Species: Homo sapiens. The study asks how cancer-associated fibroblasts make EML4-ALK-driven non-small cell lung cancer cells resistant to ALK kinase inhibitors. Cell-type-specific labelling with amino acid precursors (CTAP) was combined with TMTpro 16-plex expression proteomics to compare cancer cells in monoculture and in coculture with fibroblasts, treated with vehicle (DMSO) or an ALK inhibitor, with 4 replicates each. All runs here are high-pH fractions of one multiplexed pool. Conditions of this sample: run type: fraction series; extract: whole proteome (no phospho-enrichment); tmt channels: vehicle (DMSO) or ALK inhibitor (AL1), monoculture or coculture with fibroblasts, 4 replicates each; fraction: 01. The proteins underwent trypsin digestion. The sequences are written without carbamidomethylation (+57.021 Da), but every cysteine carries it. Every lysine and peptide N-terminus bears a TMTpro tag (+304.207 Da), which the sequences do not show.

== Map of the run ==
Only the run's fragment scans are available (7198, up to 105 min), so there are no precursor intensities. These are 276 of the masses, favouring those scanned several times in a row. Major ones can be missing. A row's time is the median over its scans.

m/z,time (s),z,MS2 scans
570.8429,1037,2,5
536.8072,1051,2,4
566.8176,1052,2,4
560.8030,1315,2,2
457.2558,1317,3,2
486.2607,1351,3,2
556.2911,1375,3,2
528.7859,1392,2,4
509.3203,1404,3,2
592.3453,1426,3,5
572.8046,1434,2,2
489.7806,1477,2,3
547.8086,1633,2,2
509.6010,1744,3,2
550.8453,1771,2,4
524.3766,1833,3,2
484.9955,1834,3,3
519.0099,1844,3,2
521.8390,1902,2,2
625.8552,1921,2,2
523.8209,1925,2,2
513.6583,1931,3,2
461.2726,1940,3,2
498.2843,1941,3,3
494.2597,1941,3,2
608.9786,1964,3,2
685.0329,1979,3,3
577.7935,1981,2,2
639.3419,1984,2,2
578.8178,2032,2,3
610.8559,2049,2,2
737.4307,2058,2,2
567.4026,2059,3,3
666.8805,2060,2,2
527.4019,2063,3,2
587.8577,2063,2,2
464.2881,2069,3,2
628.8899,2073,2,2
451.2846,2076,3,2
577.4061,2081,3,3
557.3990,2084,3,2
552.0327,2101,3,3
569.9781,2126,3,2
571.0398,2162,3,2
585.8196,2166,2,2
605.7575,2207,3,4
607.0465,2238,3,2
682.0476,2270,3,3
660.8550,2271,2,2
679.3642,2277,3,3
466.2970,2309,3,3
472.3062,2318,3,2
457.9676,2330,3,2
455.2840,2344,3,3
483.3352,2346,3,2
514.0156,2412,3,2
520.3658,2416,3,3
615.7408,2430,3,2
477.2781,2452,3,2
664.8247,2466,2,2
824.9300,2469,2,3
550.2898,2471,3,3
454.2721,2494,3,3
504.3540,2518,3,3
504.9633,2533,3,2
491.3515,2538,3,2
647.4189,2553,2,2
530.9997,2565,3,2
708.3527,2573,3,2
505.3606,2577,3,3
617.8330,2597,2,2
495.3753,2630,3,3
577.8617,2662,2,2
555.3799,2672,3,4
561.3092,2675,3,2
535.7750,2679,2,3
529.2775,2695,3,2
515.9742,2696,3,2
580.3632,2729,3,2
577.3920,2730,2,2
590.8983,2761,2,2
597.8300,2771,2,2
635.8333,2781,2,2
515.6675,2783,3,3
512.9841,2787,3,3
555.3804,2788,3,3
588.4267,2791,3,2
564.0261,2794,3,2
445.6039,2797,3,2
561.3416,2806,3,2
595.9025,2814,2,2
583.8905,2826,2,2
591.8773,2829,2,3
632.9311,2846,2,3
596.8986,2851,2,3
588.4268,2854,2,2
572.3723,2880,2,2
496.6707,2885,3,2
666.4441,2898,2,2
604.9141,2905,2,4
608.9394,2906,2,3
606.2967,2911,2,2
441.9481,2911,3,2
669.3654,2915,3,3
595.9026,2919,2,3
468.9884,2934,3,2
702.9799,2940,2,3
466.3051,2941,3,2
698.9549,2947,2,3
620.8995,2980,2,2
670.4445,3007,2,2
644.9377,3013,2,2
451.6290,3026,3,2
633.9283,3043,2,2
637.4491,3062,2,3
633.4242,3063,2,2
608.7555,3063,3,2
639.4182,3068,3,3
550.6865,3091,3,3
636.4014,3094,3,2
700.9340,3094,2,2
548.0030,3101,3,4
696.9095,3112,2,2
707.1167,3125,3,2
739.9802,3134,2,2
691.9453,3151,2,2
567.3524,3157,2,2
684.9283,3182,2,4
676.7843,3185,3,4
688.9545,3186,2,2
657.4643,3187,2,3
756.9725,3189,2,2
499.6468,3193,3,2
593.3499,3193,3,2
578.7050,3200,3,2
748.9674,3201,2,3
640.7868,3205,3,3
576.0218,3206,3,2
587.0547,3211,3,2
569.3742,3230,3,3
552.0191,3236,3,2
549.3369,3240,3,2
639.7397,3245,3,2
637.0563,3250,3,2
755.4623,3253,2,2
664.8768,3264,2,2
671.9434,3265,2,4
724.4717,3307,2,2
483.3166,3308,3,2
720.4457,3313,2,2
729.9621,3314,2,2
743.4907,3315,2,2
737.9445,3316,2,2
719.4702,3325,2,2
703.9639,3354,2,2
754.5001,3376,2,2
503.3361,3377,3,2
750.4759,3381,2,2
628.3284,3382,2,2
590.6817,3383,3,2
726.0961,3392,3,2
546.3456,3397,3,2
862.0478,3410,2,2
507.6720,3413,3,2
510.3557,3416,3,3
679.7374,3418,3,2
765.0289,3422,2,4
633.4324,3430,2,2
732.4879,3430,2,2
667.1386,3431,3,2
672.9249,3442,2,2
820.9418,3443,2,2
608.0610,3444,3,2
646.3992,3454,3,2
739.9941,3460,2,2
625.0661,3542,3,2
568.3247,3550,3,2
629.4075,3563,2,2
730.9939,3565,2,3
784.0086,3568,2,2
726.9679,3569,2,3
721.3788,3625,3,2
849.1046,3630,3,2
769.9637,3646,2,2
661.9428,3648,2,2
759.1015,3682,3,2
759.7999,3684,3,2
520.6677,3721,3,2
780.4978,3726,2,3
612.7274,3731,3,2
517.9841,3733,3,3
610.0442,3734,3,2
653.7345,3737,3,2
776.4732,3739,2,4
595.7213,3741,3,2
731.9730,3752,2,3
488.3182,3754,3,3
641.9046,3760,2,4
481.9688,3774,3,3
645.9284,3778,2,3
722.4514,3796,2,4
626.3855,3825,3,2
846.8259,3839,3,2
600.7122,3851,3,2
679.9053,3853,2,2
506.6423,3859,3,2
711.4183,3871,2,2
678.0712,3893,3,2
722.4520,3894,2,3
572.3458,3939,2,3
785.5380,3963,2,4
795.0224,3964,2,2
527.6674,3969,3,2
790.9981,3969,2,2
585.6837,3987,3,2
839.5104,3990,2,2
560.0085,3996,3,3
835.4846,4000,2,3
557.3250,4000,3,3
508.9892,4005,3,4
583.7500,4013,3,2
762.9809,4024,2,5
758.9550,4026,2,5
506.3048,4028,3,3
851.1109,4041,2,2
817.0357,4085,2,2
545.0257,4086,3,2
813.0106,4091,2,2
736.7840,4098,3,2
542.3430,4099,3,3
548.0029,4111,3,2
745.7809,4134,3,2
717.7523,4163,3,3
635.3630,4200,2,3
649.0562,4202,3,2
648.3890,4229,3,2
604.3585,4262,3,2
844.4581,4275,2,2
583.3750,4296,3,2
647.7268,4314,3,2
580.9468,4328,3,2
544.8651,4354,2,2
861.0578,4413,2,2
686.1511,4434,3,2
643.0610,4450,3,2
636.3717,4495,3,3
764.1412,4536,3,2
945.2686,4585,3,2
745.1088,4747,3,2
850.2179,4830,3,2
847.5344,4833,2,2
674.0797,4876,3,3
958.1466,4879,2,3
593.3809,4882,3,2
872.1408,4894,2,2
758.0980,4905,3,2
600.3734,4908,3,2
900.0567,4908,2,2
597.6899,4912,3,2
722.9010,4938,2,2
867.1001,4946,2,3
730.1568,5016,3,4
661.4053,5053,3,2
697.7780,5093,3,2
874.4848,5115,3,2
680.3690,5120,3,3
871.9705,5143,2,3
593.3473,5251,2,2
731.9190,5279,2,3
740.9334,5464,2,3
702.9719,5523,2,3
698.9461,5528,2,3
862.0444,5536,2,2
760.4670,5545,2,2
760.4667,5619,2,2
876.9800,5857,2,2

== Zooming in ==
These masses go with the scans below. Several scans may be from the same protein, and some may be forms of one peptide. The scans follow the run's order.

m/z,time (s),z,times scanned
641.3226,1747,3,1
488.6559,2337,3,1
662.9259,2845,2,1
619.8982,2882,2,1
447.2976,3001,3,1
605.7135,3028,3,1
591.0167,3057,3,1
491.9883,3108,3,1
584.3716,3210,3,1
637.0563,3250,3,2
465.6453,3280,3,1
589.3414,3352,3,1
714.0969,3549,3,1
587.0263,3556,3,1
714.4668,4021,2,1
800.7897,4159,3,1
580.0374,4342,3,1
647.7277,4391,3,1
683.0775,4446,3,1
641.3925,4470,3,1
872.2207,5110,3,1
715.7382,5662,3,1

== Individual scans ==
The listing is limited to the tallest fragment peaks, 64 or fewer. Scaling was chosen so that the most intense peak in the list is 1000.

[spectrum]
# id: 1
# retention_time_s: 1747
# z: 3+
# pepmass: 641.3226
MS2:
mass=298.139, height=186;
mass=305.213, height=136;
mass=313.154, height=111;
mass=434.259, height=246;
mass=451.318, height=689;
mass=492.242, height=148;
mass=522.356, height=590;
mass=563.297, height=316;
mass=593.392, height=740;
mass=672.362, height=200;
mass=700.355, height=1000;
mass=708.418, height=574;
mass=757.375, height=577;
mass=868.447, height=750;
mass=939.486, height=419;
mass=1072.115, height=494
Identified fragments: 451.318: y1; 522.356: y2; 593.392: y3; 708.418: y4; 868.447: y5; 939.486: y6; 434.259: b1; 563.297: b2; 700.355: b3; 757.375: b4; 492.242: b6++; 672.362: a3; 298.139: internal PEA; 305.213: intact tag
Proposed peptides:
1) EEHGPEACDAAK: firm, 99%

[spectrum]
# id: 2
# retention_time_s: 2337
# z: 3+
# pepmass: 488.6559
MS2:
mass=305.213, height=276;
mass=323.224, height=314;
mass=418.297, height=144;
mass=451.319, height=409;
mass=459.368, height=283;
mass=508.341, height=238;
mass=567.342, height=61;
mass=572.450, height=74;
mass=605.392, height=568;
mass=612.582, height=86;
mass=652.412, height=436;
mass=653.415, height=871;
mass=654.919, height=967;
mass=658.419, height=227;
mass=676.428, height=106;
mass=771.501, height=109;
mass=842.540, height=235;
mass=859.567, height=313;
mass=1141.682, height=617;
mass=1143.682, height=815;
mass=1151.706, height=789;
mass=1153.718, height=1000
Identified fragments: 451.319: y1; 508.341: y2; 605.392: y3; 676.428: y4; 418.297: b1; 859.567: b5; 658.419: b3-NH3; 771.501: b4-NH3; 842.540: b5-NH3; 305.213: intact tag
Proposed peptides:
1) IRTIAPGK: firm, 99%

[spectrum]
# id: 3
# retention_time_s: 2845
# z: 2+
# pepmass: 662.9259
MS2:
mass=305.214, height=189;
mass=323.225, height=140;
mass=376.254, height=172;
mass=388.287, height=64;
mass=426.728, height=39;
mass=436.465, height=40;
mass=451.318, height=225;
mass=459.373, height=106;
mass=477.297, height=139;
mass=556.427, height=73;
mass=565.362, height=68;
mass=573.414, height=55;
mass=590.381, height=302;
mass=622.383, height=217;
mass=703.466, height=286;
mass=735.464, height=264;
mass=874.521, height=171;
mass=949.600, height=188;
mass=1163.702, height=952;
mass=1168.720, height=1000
Identified fragments: 451.318: y1; 565.362: y2; 622.383: y3; 735.464: y4; 949.600: y6; 376.254: b1; 477.297: b2; 590.381: b3; 703.466: b4; 874.521: b6; 305.214: intact tag
Proposed peptides:
1) ATLLGNK: firm, 99%

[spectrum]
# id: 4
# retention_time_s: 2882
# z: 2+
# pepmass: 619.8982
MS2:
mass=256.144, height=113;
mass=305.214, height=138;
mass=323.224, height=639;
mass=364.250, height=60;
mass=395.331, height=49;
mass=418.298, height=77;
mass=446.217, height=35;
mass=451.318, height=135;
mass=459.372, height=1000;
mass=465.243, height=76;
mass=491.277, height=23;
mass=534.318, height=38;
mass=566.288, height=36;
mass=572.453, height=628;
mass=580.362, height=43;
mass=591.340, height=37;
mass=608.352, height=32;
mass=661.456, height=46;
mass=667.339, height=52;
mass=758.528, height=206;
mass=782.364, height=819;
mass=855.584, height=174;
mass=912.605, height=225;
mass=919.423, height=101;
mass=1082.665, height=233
Identified fragments: no assignments
Proposed peptides: no reliable match

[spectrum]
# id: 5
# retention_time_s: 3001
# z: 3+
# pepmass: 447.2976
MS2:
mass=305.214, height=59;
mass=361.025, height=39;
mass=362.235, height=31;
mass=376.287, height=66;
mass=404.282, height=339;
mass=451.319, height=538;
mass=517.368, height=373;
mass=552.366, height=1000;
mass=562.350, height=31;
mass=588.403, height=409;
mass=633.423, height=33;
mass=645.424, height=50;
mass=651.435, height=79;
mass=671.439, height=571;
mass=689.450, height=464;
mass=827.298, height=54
Identified fragments: 451.319: y1; 552.366: y2; 651.435: y3; 404.282: b1; 517.368: b2; 588.403: b3; 689.450: b4; 633.423: y3-H2O; 671.439: b4-H2O; 376.287: a1; 305.214: intact tag
Proposed peptides:
1) VLATVTK: good, 90%

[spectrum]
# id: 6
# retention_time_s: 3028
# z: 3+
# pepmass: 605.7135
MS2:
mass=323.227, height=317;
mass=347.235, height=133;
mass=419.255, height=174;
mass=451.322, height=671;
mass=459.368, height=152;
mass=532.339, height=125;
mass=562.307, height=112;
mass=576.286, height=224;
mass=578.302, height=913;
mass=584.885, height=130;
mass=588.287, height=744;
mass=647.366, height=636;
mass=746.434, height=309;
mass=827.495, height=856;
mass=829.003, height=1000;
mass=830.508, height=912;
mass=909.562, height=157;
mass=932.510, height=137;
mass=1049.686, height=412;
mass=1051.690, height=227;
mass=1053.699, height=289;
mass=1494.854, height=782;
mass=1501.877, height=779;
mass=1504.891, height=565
Identified fragments: 451.322: y1; 584.885: y4++; 419.255: b1; 532.339: b2; 647.366: b3; 746.434: b4; 932.510: b5; 1051.690: y3-H2O
Proposed peptides:
1) NIDVWKK: firm, 99%

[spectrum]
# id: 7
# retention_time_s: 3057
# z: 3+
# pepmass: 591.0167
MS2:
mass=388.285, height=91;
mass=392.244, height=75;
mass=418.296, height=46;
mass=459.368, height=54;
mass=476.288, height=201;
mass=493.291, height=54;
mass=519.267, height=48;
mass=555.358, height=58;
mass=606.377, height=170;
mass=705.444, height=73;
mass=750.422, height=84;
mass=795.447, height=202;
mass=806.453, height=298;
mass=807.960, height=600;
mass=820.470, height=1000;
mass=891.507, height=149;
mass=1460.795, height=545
Identified fragments: 476.288: y5++; 392.244: b1; 493.291: b2; 606.377: b3; 705.444: b4; 820.470: b5; 891.507: b6; 750.422: y3-NH3
Proposed peptides:
1) STLVDALCRK: firm, 99%

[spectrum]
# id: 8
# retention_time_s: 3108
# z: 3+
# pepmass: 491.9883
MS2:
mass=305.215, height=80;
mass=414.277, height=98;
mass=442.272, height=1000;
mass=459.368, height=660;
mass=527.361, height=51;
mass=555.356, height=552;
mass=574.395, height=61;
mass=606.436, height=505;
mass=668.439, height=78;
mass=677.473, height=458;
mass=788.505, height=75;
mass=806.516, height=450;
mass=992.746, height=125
Identified fragments: 806.516: y4; 442.272: b1; 555.356: b2; 668.439: b3; 788.505: y4-H2O; 414.277: a1; 527.361: a2; 305.215: intact tag
Proposed peptides:
1) HLIKAQR: tentative, 45%

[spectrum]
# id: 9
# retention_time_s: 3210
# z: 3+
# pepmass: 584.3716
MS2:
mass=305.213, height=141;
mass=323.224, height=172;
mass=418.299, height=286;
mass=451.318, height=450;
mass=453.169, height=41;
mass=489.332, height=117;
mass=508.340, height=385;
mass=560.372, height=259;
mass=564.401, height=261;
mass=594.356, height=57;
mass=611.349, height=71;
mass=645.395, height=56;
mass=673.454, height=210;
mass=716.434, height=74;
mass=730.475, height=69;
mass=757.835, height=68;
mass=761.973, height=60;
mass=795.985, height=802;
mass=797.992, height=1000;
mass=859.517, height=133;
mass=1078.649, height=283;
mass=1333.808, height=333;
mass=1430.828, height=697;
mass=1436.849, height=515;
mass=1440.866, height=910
Identified fragments: 451.318: y1; 564.401: y2; 1078.649: y7; 1333.808: y10; 418.299: b1; 489.332: b2; 560.372: b3; 673.454: b4; 730.475: b5; 859.517: b6; 594.356: b9++; 305.213: intact tag
Proposed peptides:
1) LAAIGEATRLK: firm, 99%

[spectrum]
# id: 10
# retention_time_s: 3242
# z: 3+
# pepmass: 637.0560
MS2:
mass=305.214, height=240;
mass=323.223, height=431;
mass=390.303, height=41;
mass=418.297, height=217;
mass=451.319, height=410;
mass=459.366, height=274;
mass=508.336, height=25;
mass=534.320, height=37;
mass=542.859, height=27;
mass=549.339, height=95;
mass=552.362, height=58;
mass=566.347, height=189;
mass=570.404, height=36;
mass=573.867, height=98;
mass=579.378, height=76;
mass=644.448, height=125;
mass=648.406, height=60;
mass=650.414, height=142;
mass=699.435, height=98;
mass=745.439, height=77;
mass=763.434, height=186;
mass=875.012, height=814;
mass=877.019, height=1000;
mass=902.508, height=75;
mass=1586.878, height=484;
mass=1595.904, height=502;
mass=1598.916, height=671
Identified fragments: 451.319: y1; 579.378: y2; 650.414: y3; 573.867: y7++; 418.297: b1; 549.339: b2; 648.406: b3; 763.434: b4; 902.508: b5-NH3; 390.303: a1; 305.214: intact tag
Proposed peptides:
1) IMVDRINLAQK: firm, 99%

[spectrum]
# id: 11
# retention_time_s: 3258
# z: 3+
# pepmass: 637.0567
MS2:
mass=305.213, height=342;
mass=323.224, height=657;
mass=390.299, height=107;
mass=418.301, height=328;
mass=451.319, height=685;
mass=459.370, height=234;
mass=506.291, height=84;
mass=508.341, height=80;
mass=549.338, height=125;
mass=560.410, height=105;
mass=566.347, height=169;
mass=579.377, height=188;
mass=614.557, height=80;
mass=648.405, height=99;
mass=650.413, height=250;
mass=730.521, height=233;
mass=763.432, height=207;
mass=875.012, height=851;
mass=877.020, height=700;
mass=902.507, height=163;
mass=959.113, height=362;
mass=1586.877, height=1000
The same precursor as scan 10 and at about the same time. Shared peaks include scan 10's b1, b2, b3, b4, y1, y2 and y3.
Identified fragments: 451.319: y1; 579.377: y2; 650.413: y3; 418.301: b1; 549.338: b2; 648.405: b3; 763.432: b4; 902.507: b5-NH3; 390.299: a1; 305.213: intact tag
Proposed peptides:
1) IMVDRINLAQK: firm, 99%

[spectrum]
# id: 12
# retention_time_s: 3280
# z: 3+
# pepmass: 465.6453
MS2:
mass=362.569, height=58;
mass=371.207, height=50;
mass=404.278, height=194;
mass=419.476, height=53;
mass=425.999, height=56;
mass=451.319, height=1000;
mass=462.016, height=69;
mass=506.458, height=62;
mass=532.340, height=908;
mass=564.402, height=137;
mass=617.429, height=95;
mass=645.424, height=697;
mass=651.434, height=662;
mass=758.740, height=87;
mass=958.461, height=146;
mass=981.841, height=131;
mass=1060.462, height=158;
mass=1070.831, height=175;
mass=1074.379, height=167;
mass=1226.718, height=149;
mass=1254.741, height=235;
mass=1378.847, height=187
Identified fragments: 451.319: y1; 564.402: y2; 651.434: y3; 404.278: b1; 532.340: b2; 645.424: b3; 617.429: a3
Proposed peptides:
1) VQIVSIK: firm, 98%

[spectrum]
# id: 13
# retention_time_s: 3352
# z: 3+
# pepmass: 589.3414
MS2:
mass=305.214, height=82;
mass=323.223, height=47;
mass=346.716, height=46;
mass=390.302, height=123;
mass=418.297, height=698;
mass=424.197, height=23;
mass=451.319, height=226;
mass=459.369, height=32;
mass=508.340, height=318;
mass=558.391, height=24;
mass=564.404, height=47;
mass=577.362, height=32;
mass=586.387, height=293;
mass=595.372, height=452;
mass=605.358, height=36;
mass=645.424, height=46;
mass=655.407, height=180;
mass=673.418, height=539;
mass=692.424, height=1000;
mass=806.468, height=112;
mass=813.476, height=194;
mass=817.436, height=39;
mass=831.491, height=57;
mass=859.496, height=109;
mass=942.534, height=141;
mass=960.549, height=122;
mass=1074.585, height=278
Identified fragments: 451.319: y1; 508.340: y2; 595.372: y3; 692.424: y4; 346.716: y4++; 806.468: y5; 418.297: b1; 586.387: b3; 673.418: b4; 859.496: b5; 960.549: b6; 1074.585: b7; 577.362: y3-H2O; 655.407: b4-H2O; 942.534: b6-H2O; 390.302: a1; 558.391: a3; 645.424: a4; 305.214: intact tag
Proposed peptides:
1) IPASWTNPSGK: firm, 99%

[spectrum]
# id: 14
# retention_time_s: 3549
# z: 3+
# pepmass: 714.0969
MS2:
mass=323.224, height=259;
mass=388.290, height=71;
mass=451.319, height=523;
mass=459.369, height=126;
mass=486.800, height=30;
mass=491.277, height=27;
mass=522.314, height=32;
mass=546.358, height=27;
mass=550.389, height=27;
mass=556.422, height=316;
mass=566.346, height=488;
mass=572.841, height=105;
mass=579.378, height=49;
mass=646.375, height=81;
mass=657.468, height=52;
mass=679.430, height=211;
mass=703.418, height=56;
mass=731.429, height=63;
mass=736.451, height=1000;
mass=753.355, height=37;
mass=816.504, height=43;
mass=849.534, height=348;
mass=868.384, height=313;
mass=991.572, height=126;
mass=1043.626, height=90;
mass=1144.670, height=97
Identified fragments: 451.319: y1; 566.346: y2; 679.430: y3; 736.451: y4; 849.534: y5; 703.418: b3; 816.504: b4; 486.800: b6++; 1043.626: b7; 522.314: b7++; 1144.670: b8; 572.841: b8++; 646.375: b9++; 731.429: b11++
Proposed peptides:
1) RQNIGVATFIGLDK: firm, 99%

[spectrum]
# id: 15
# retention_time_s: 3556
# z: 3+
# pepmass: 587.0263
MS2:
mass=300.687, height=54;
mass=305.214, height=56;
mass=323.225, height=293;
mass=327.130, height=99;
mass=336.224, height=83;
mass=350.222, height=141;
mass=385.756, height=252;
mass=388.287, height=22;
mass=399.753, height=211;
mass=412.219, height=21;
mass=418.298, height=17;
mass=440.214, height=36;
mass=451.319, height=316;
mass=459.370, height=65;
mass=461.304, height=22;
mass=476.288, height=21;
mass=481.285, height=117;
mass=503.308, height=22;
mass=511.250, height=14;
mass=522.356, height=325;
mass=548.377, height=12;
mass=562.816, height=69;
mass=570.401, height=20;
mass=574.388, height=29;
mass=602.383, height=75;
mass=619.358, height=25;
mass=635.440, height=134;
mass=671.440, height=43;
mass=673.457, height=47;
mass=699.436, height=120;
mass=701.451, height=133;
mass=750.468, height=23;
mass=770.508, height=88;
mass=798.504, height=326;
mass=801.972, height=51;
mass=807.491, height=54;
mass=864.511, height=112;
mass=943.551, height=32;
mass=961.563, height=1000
Identified fragments: 451.319: y1; 522.356: y2; 635.440: y3; 750.468: y4; 807.491: y5; 864.511: y6; 961.563: y7; 481.285: y7++; 699.436: b4; 798.504: b5; 943.551: y7-H2O; 671.440: a4; 770.508: a5; 327.130: internal PGGD; 440.214: internal PGGDL; 511.250: internal PGGDLA; 305.214: intact tag
Proposed peptides:
1) PPTVVPGGDLAK: firm, 99%

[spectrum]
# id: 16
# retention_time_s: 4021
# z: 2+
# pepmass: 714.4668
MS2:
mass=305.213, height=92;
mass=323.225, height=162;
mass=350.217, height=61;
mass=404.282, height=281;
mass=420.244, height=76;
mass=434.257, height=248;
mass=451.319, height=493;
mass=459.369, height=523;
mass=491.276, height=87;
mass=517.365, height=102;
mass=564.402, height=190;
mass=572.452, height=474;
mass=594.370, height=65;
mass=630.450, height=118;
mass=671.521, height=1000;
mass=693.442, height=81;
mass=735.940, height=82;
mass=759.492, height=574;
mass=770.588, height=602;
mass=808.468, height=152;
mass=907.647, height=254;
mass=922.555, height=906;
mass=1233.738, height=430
Identified fragments: no assignments
Proposed peptides: not identified

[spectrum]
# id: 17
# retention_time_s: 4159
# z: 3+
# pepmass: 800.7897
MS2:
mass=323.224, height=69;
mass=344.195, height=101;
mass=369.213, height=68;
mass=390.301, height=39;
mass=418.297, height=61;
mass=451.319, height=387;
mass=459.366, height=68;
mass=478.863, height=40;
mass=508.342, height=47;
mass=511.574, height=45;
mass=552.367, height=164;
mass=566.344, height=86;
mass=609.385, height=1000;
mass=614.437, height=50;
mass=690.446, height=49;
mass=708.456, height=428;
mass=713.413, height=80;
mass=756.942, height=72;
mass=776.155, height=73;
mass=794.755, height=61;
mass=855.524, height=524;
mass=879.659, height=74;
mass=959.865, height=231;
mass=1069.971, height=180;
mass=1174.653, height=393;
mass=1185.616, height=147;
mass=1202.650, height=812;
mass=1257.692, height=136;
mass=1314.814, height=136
Identified fragments: 451.319: y1; 552.367: y2; 609.385: y3; 708.456: y4; 855.524: y5; 418.297: b1; 1202.650: b8; 690.446: y4-H2O; 1185.616: b8-NH3; 390.301: a1; 1174.653: a8; 344.195: internal VPF
Proposed peptides:
1) LPREDGMVPFVFVGTK: good, 90%

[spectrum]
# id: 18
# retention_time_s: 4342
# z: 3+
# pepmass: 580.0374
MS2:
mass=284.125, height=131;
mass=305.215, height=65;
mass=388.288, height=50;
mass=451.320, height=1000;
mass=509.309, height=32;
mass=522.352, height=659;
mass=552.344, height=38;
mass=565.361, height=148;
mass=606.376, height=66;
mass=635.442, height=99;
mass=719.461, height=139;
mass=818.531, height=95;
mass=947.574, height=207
Identified fragments: 451.320: y1; 565.361: y2; 606.376: b3; 719.461: b4; 818.531: b5; 947.574: b6; 305.215: intact tag
Proposed peptides:
1) STILVELINK: firm, 98%

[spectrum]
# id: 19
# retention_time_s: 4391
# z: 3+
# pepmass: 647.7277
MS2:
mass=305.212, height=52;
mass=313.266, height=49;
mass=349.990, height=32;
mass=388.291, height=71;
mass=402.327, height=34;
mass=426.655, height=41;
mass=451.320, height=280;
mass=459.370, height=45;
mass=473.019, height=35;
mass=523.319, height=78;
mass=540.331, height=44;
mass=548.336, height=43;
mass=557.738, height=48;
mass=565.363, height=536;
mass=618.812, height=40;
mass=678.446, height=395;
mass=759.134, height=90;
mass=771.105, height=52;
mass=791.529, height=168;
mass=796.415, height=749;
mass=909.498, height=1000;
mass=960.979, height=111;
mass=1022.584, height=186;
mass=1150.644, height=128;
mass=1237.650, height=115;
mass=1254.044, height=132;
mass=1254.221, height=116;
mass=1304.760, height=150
Identified fragments: 451.320: y1; 565.363: y2; 678.446: y3; 791.529: y4; 523.319: b2; 796.415: b5; 909.498: b6; 1022.584: b7; 1150.644: b8; 548.336: y2-NH3; 305.212: intact tag
Proposed peptides:
1) FATGDIIQIINK: firm, 99%

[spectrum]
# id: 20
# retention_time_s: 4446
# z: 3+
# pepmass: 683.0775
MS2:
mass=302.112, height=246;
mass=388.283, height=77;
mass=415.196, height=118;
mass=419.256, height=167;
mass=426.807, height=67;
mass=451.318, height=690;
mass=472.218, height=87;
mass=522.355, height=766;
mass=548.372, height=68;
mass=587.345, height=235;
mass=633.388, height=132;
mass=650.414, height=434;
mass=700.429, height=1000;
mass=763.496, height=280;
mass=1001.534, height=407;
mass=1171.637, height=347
Identified fragments: 451.318: y1; 522.355: y2; 650.414: y3; 763.496: y4; 419.256: b1; 587.345: b3; 700.429: b4; 1001.534: b6; 1171.637: b8; 633.388: y3-NH3; 302.112: internal WD; 415.196: internal LWD; 472.218: internal WDLG
Proposed peptides:
1) NPALWDLGIIQAK: firm, 99%

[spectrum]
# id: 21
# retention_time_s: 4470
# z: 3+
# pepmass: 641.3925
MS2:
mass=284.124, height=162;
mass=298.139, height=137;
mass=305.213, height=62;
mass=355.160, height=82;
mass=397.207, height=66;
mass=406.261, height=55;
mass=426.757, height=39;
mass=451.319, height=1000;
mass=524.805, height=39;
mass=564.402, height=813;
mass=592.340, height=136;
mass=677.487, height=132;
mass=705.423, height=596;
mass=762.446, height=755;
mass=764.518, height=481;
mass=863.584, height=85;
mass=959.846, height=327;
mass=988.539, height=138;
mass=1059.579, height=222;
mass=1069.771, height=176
Identified fragments: 451.319: y1; 564.402: y2; 677.487: y3; 764.518: y4; 863.584: y5; 406.261: b1; 592.340: b2; 705.423: b3; 762.446: b4; 988.539: b6; 1059.579: b7; 284.124: internal GPE; 298.139: internal PEA; 355.160: internal GPEA; 397.207: internal LGPE; 305.213: intact tag
Proposed peptides:
1) TWLGPEAVSLLK: firm, 99%

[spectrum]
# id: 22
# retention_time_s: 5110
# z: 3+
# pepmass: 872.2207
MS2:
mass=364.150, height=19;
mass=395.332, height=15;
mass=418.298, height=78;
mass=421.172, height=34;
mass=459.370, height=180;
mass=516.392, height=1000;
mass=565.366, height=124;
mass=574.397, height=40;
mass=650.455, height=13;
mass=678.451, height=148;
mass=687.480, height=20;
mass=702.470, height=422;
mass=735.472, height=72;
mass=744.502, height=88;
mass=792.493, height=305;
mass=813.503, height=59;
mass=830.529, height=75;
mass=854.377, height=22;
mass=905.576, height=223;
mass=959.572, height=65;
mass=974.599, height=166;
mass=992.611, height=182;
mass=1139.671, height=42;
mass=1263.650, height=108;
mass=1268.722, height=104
Identified fragments: 678.451: y3; 735.472: y4; 905.576: y6; 418.298: b1; 574.397: b2; 687.480: b3
Proposed peptides:
1) LRLEPLKLHVAGNLK picked at isotope +1: fair, 65%

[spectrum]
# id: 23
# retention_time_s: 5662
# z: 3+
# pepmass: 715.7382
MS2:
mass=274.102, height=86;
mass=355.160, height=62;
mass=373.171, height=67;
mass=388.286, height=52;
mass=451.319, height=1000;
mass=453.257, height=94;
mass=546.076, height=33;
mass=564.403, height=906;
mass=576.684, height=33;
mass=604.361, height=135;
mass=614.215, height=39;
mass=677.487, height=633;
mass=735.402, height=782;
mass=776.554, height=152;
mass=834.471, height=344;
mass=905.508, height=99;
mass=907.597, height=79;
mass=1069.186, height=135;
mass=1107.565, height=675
Identified fragments: 451.319: y1; 564.403: y2; 677.487: y3; 776.554: y4; 907.597: y5; 604.361: b3; 735.402: b4; 834.471: b5; 905.508: b6; 1107.565: b8; 274.102: internal ASD; 373.171: internal VASD
Proposed peptides:
1) DLAMVASDMMVLLK: firm, 99%

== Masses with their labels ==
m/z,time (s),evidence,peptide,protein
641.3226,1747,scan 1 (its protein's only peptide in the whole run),EEHGPEACDAAK,TBX3 (rests on one peptide)
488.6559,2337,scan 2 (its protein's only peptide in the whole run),IRTIAPGK,NEK9 (rests on one peptide)
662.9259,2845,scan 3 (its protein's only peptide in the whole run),ATLLGNK,FYCO1 (rests on one peptide)
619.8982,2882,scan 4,no label,-
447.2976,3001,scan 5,VLATVTK,-
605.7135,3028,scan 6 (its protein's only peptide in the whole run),NIDVWKK,NSUN2 (rests on one peptide)
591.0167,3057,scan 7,STLVDALCRK,TPP2
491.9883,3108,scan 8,HLIKAQR (only a guess),"PLEC, if the peptide is right"
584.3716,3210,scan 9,LAAIGEATRLK,PLEC
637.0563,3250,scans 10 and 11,IMVDRINLAQK,PLEC
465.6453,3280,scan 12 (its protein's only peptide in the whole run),VQIVSIK,GNA13 (rests on one peptide)
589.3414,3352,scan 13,IPASWTNPSGK,TPP2
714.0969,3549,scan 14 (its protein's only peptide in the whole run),RQNIGVATFIGLDK,SMC4 (rests on one peptide)
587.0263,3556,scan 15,PPTVVPGGDLAK,TUBA1A (or a close relative)
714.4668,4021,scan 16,no label,-
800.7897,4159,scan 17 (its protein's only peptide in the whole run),LPREDGMVPFVFVGTK,FXR1 (rests on one peptide)
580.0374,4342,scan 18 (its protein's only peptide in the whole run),STILVELINK,PTPN14 (rests on one peptide)
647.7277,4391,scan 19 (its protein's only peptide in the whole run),FATGDIIQIINK,MPP1 (rests on one peptide)
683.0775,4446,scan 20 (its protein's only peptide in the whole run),NPALWDLGIIQAK,KIF13B (rests on one peptide)
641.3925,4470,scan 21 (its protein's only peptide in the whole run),TWLGPEAVSLLK,MOSPD2 (rests on one peptide)
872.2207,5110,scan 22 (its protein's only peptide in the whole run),LRLEPLKLHVAGNLK picked at isotope +1 (uncertain),"APOB, if the peptide is right (rests on one peptide)"
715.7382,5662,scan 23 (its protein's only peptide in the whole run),DLAMVASDMMVLLK,SCPEP1 (rests on one peptide)

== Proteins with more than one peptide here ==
- Scans 7 and 13: 2 peptides of Tripeptidyl-peptidase 2 (TPP2, P29144). These scans cover residues 99-109 and 1118-1127 of its 1249 residues.
- Scans 9, 10 and 11: 2 peptides of Plectin (PLEC, Q15149). These scans cover residues 1976-1986 and 4481-4491 of its 4684 residues. Scan 8 may belong here too.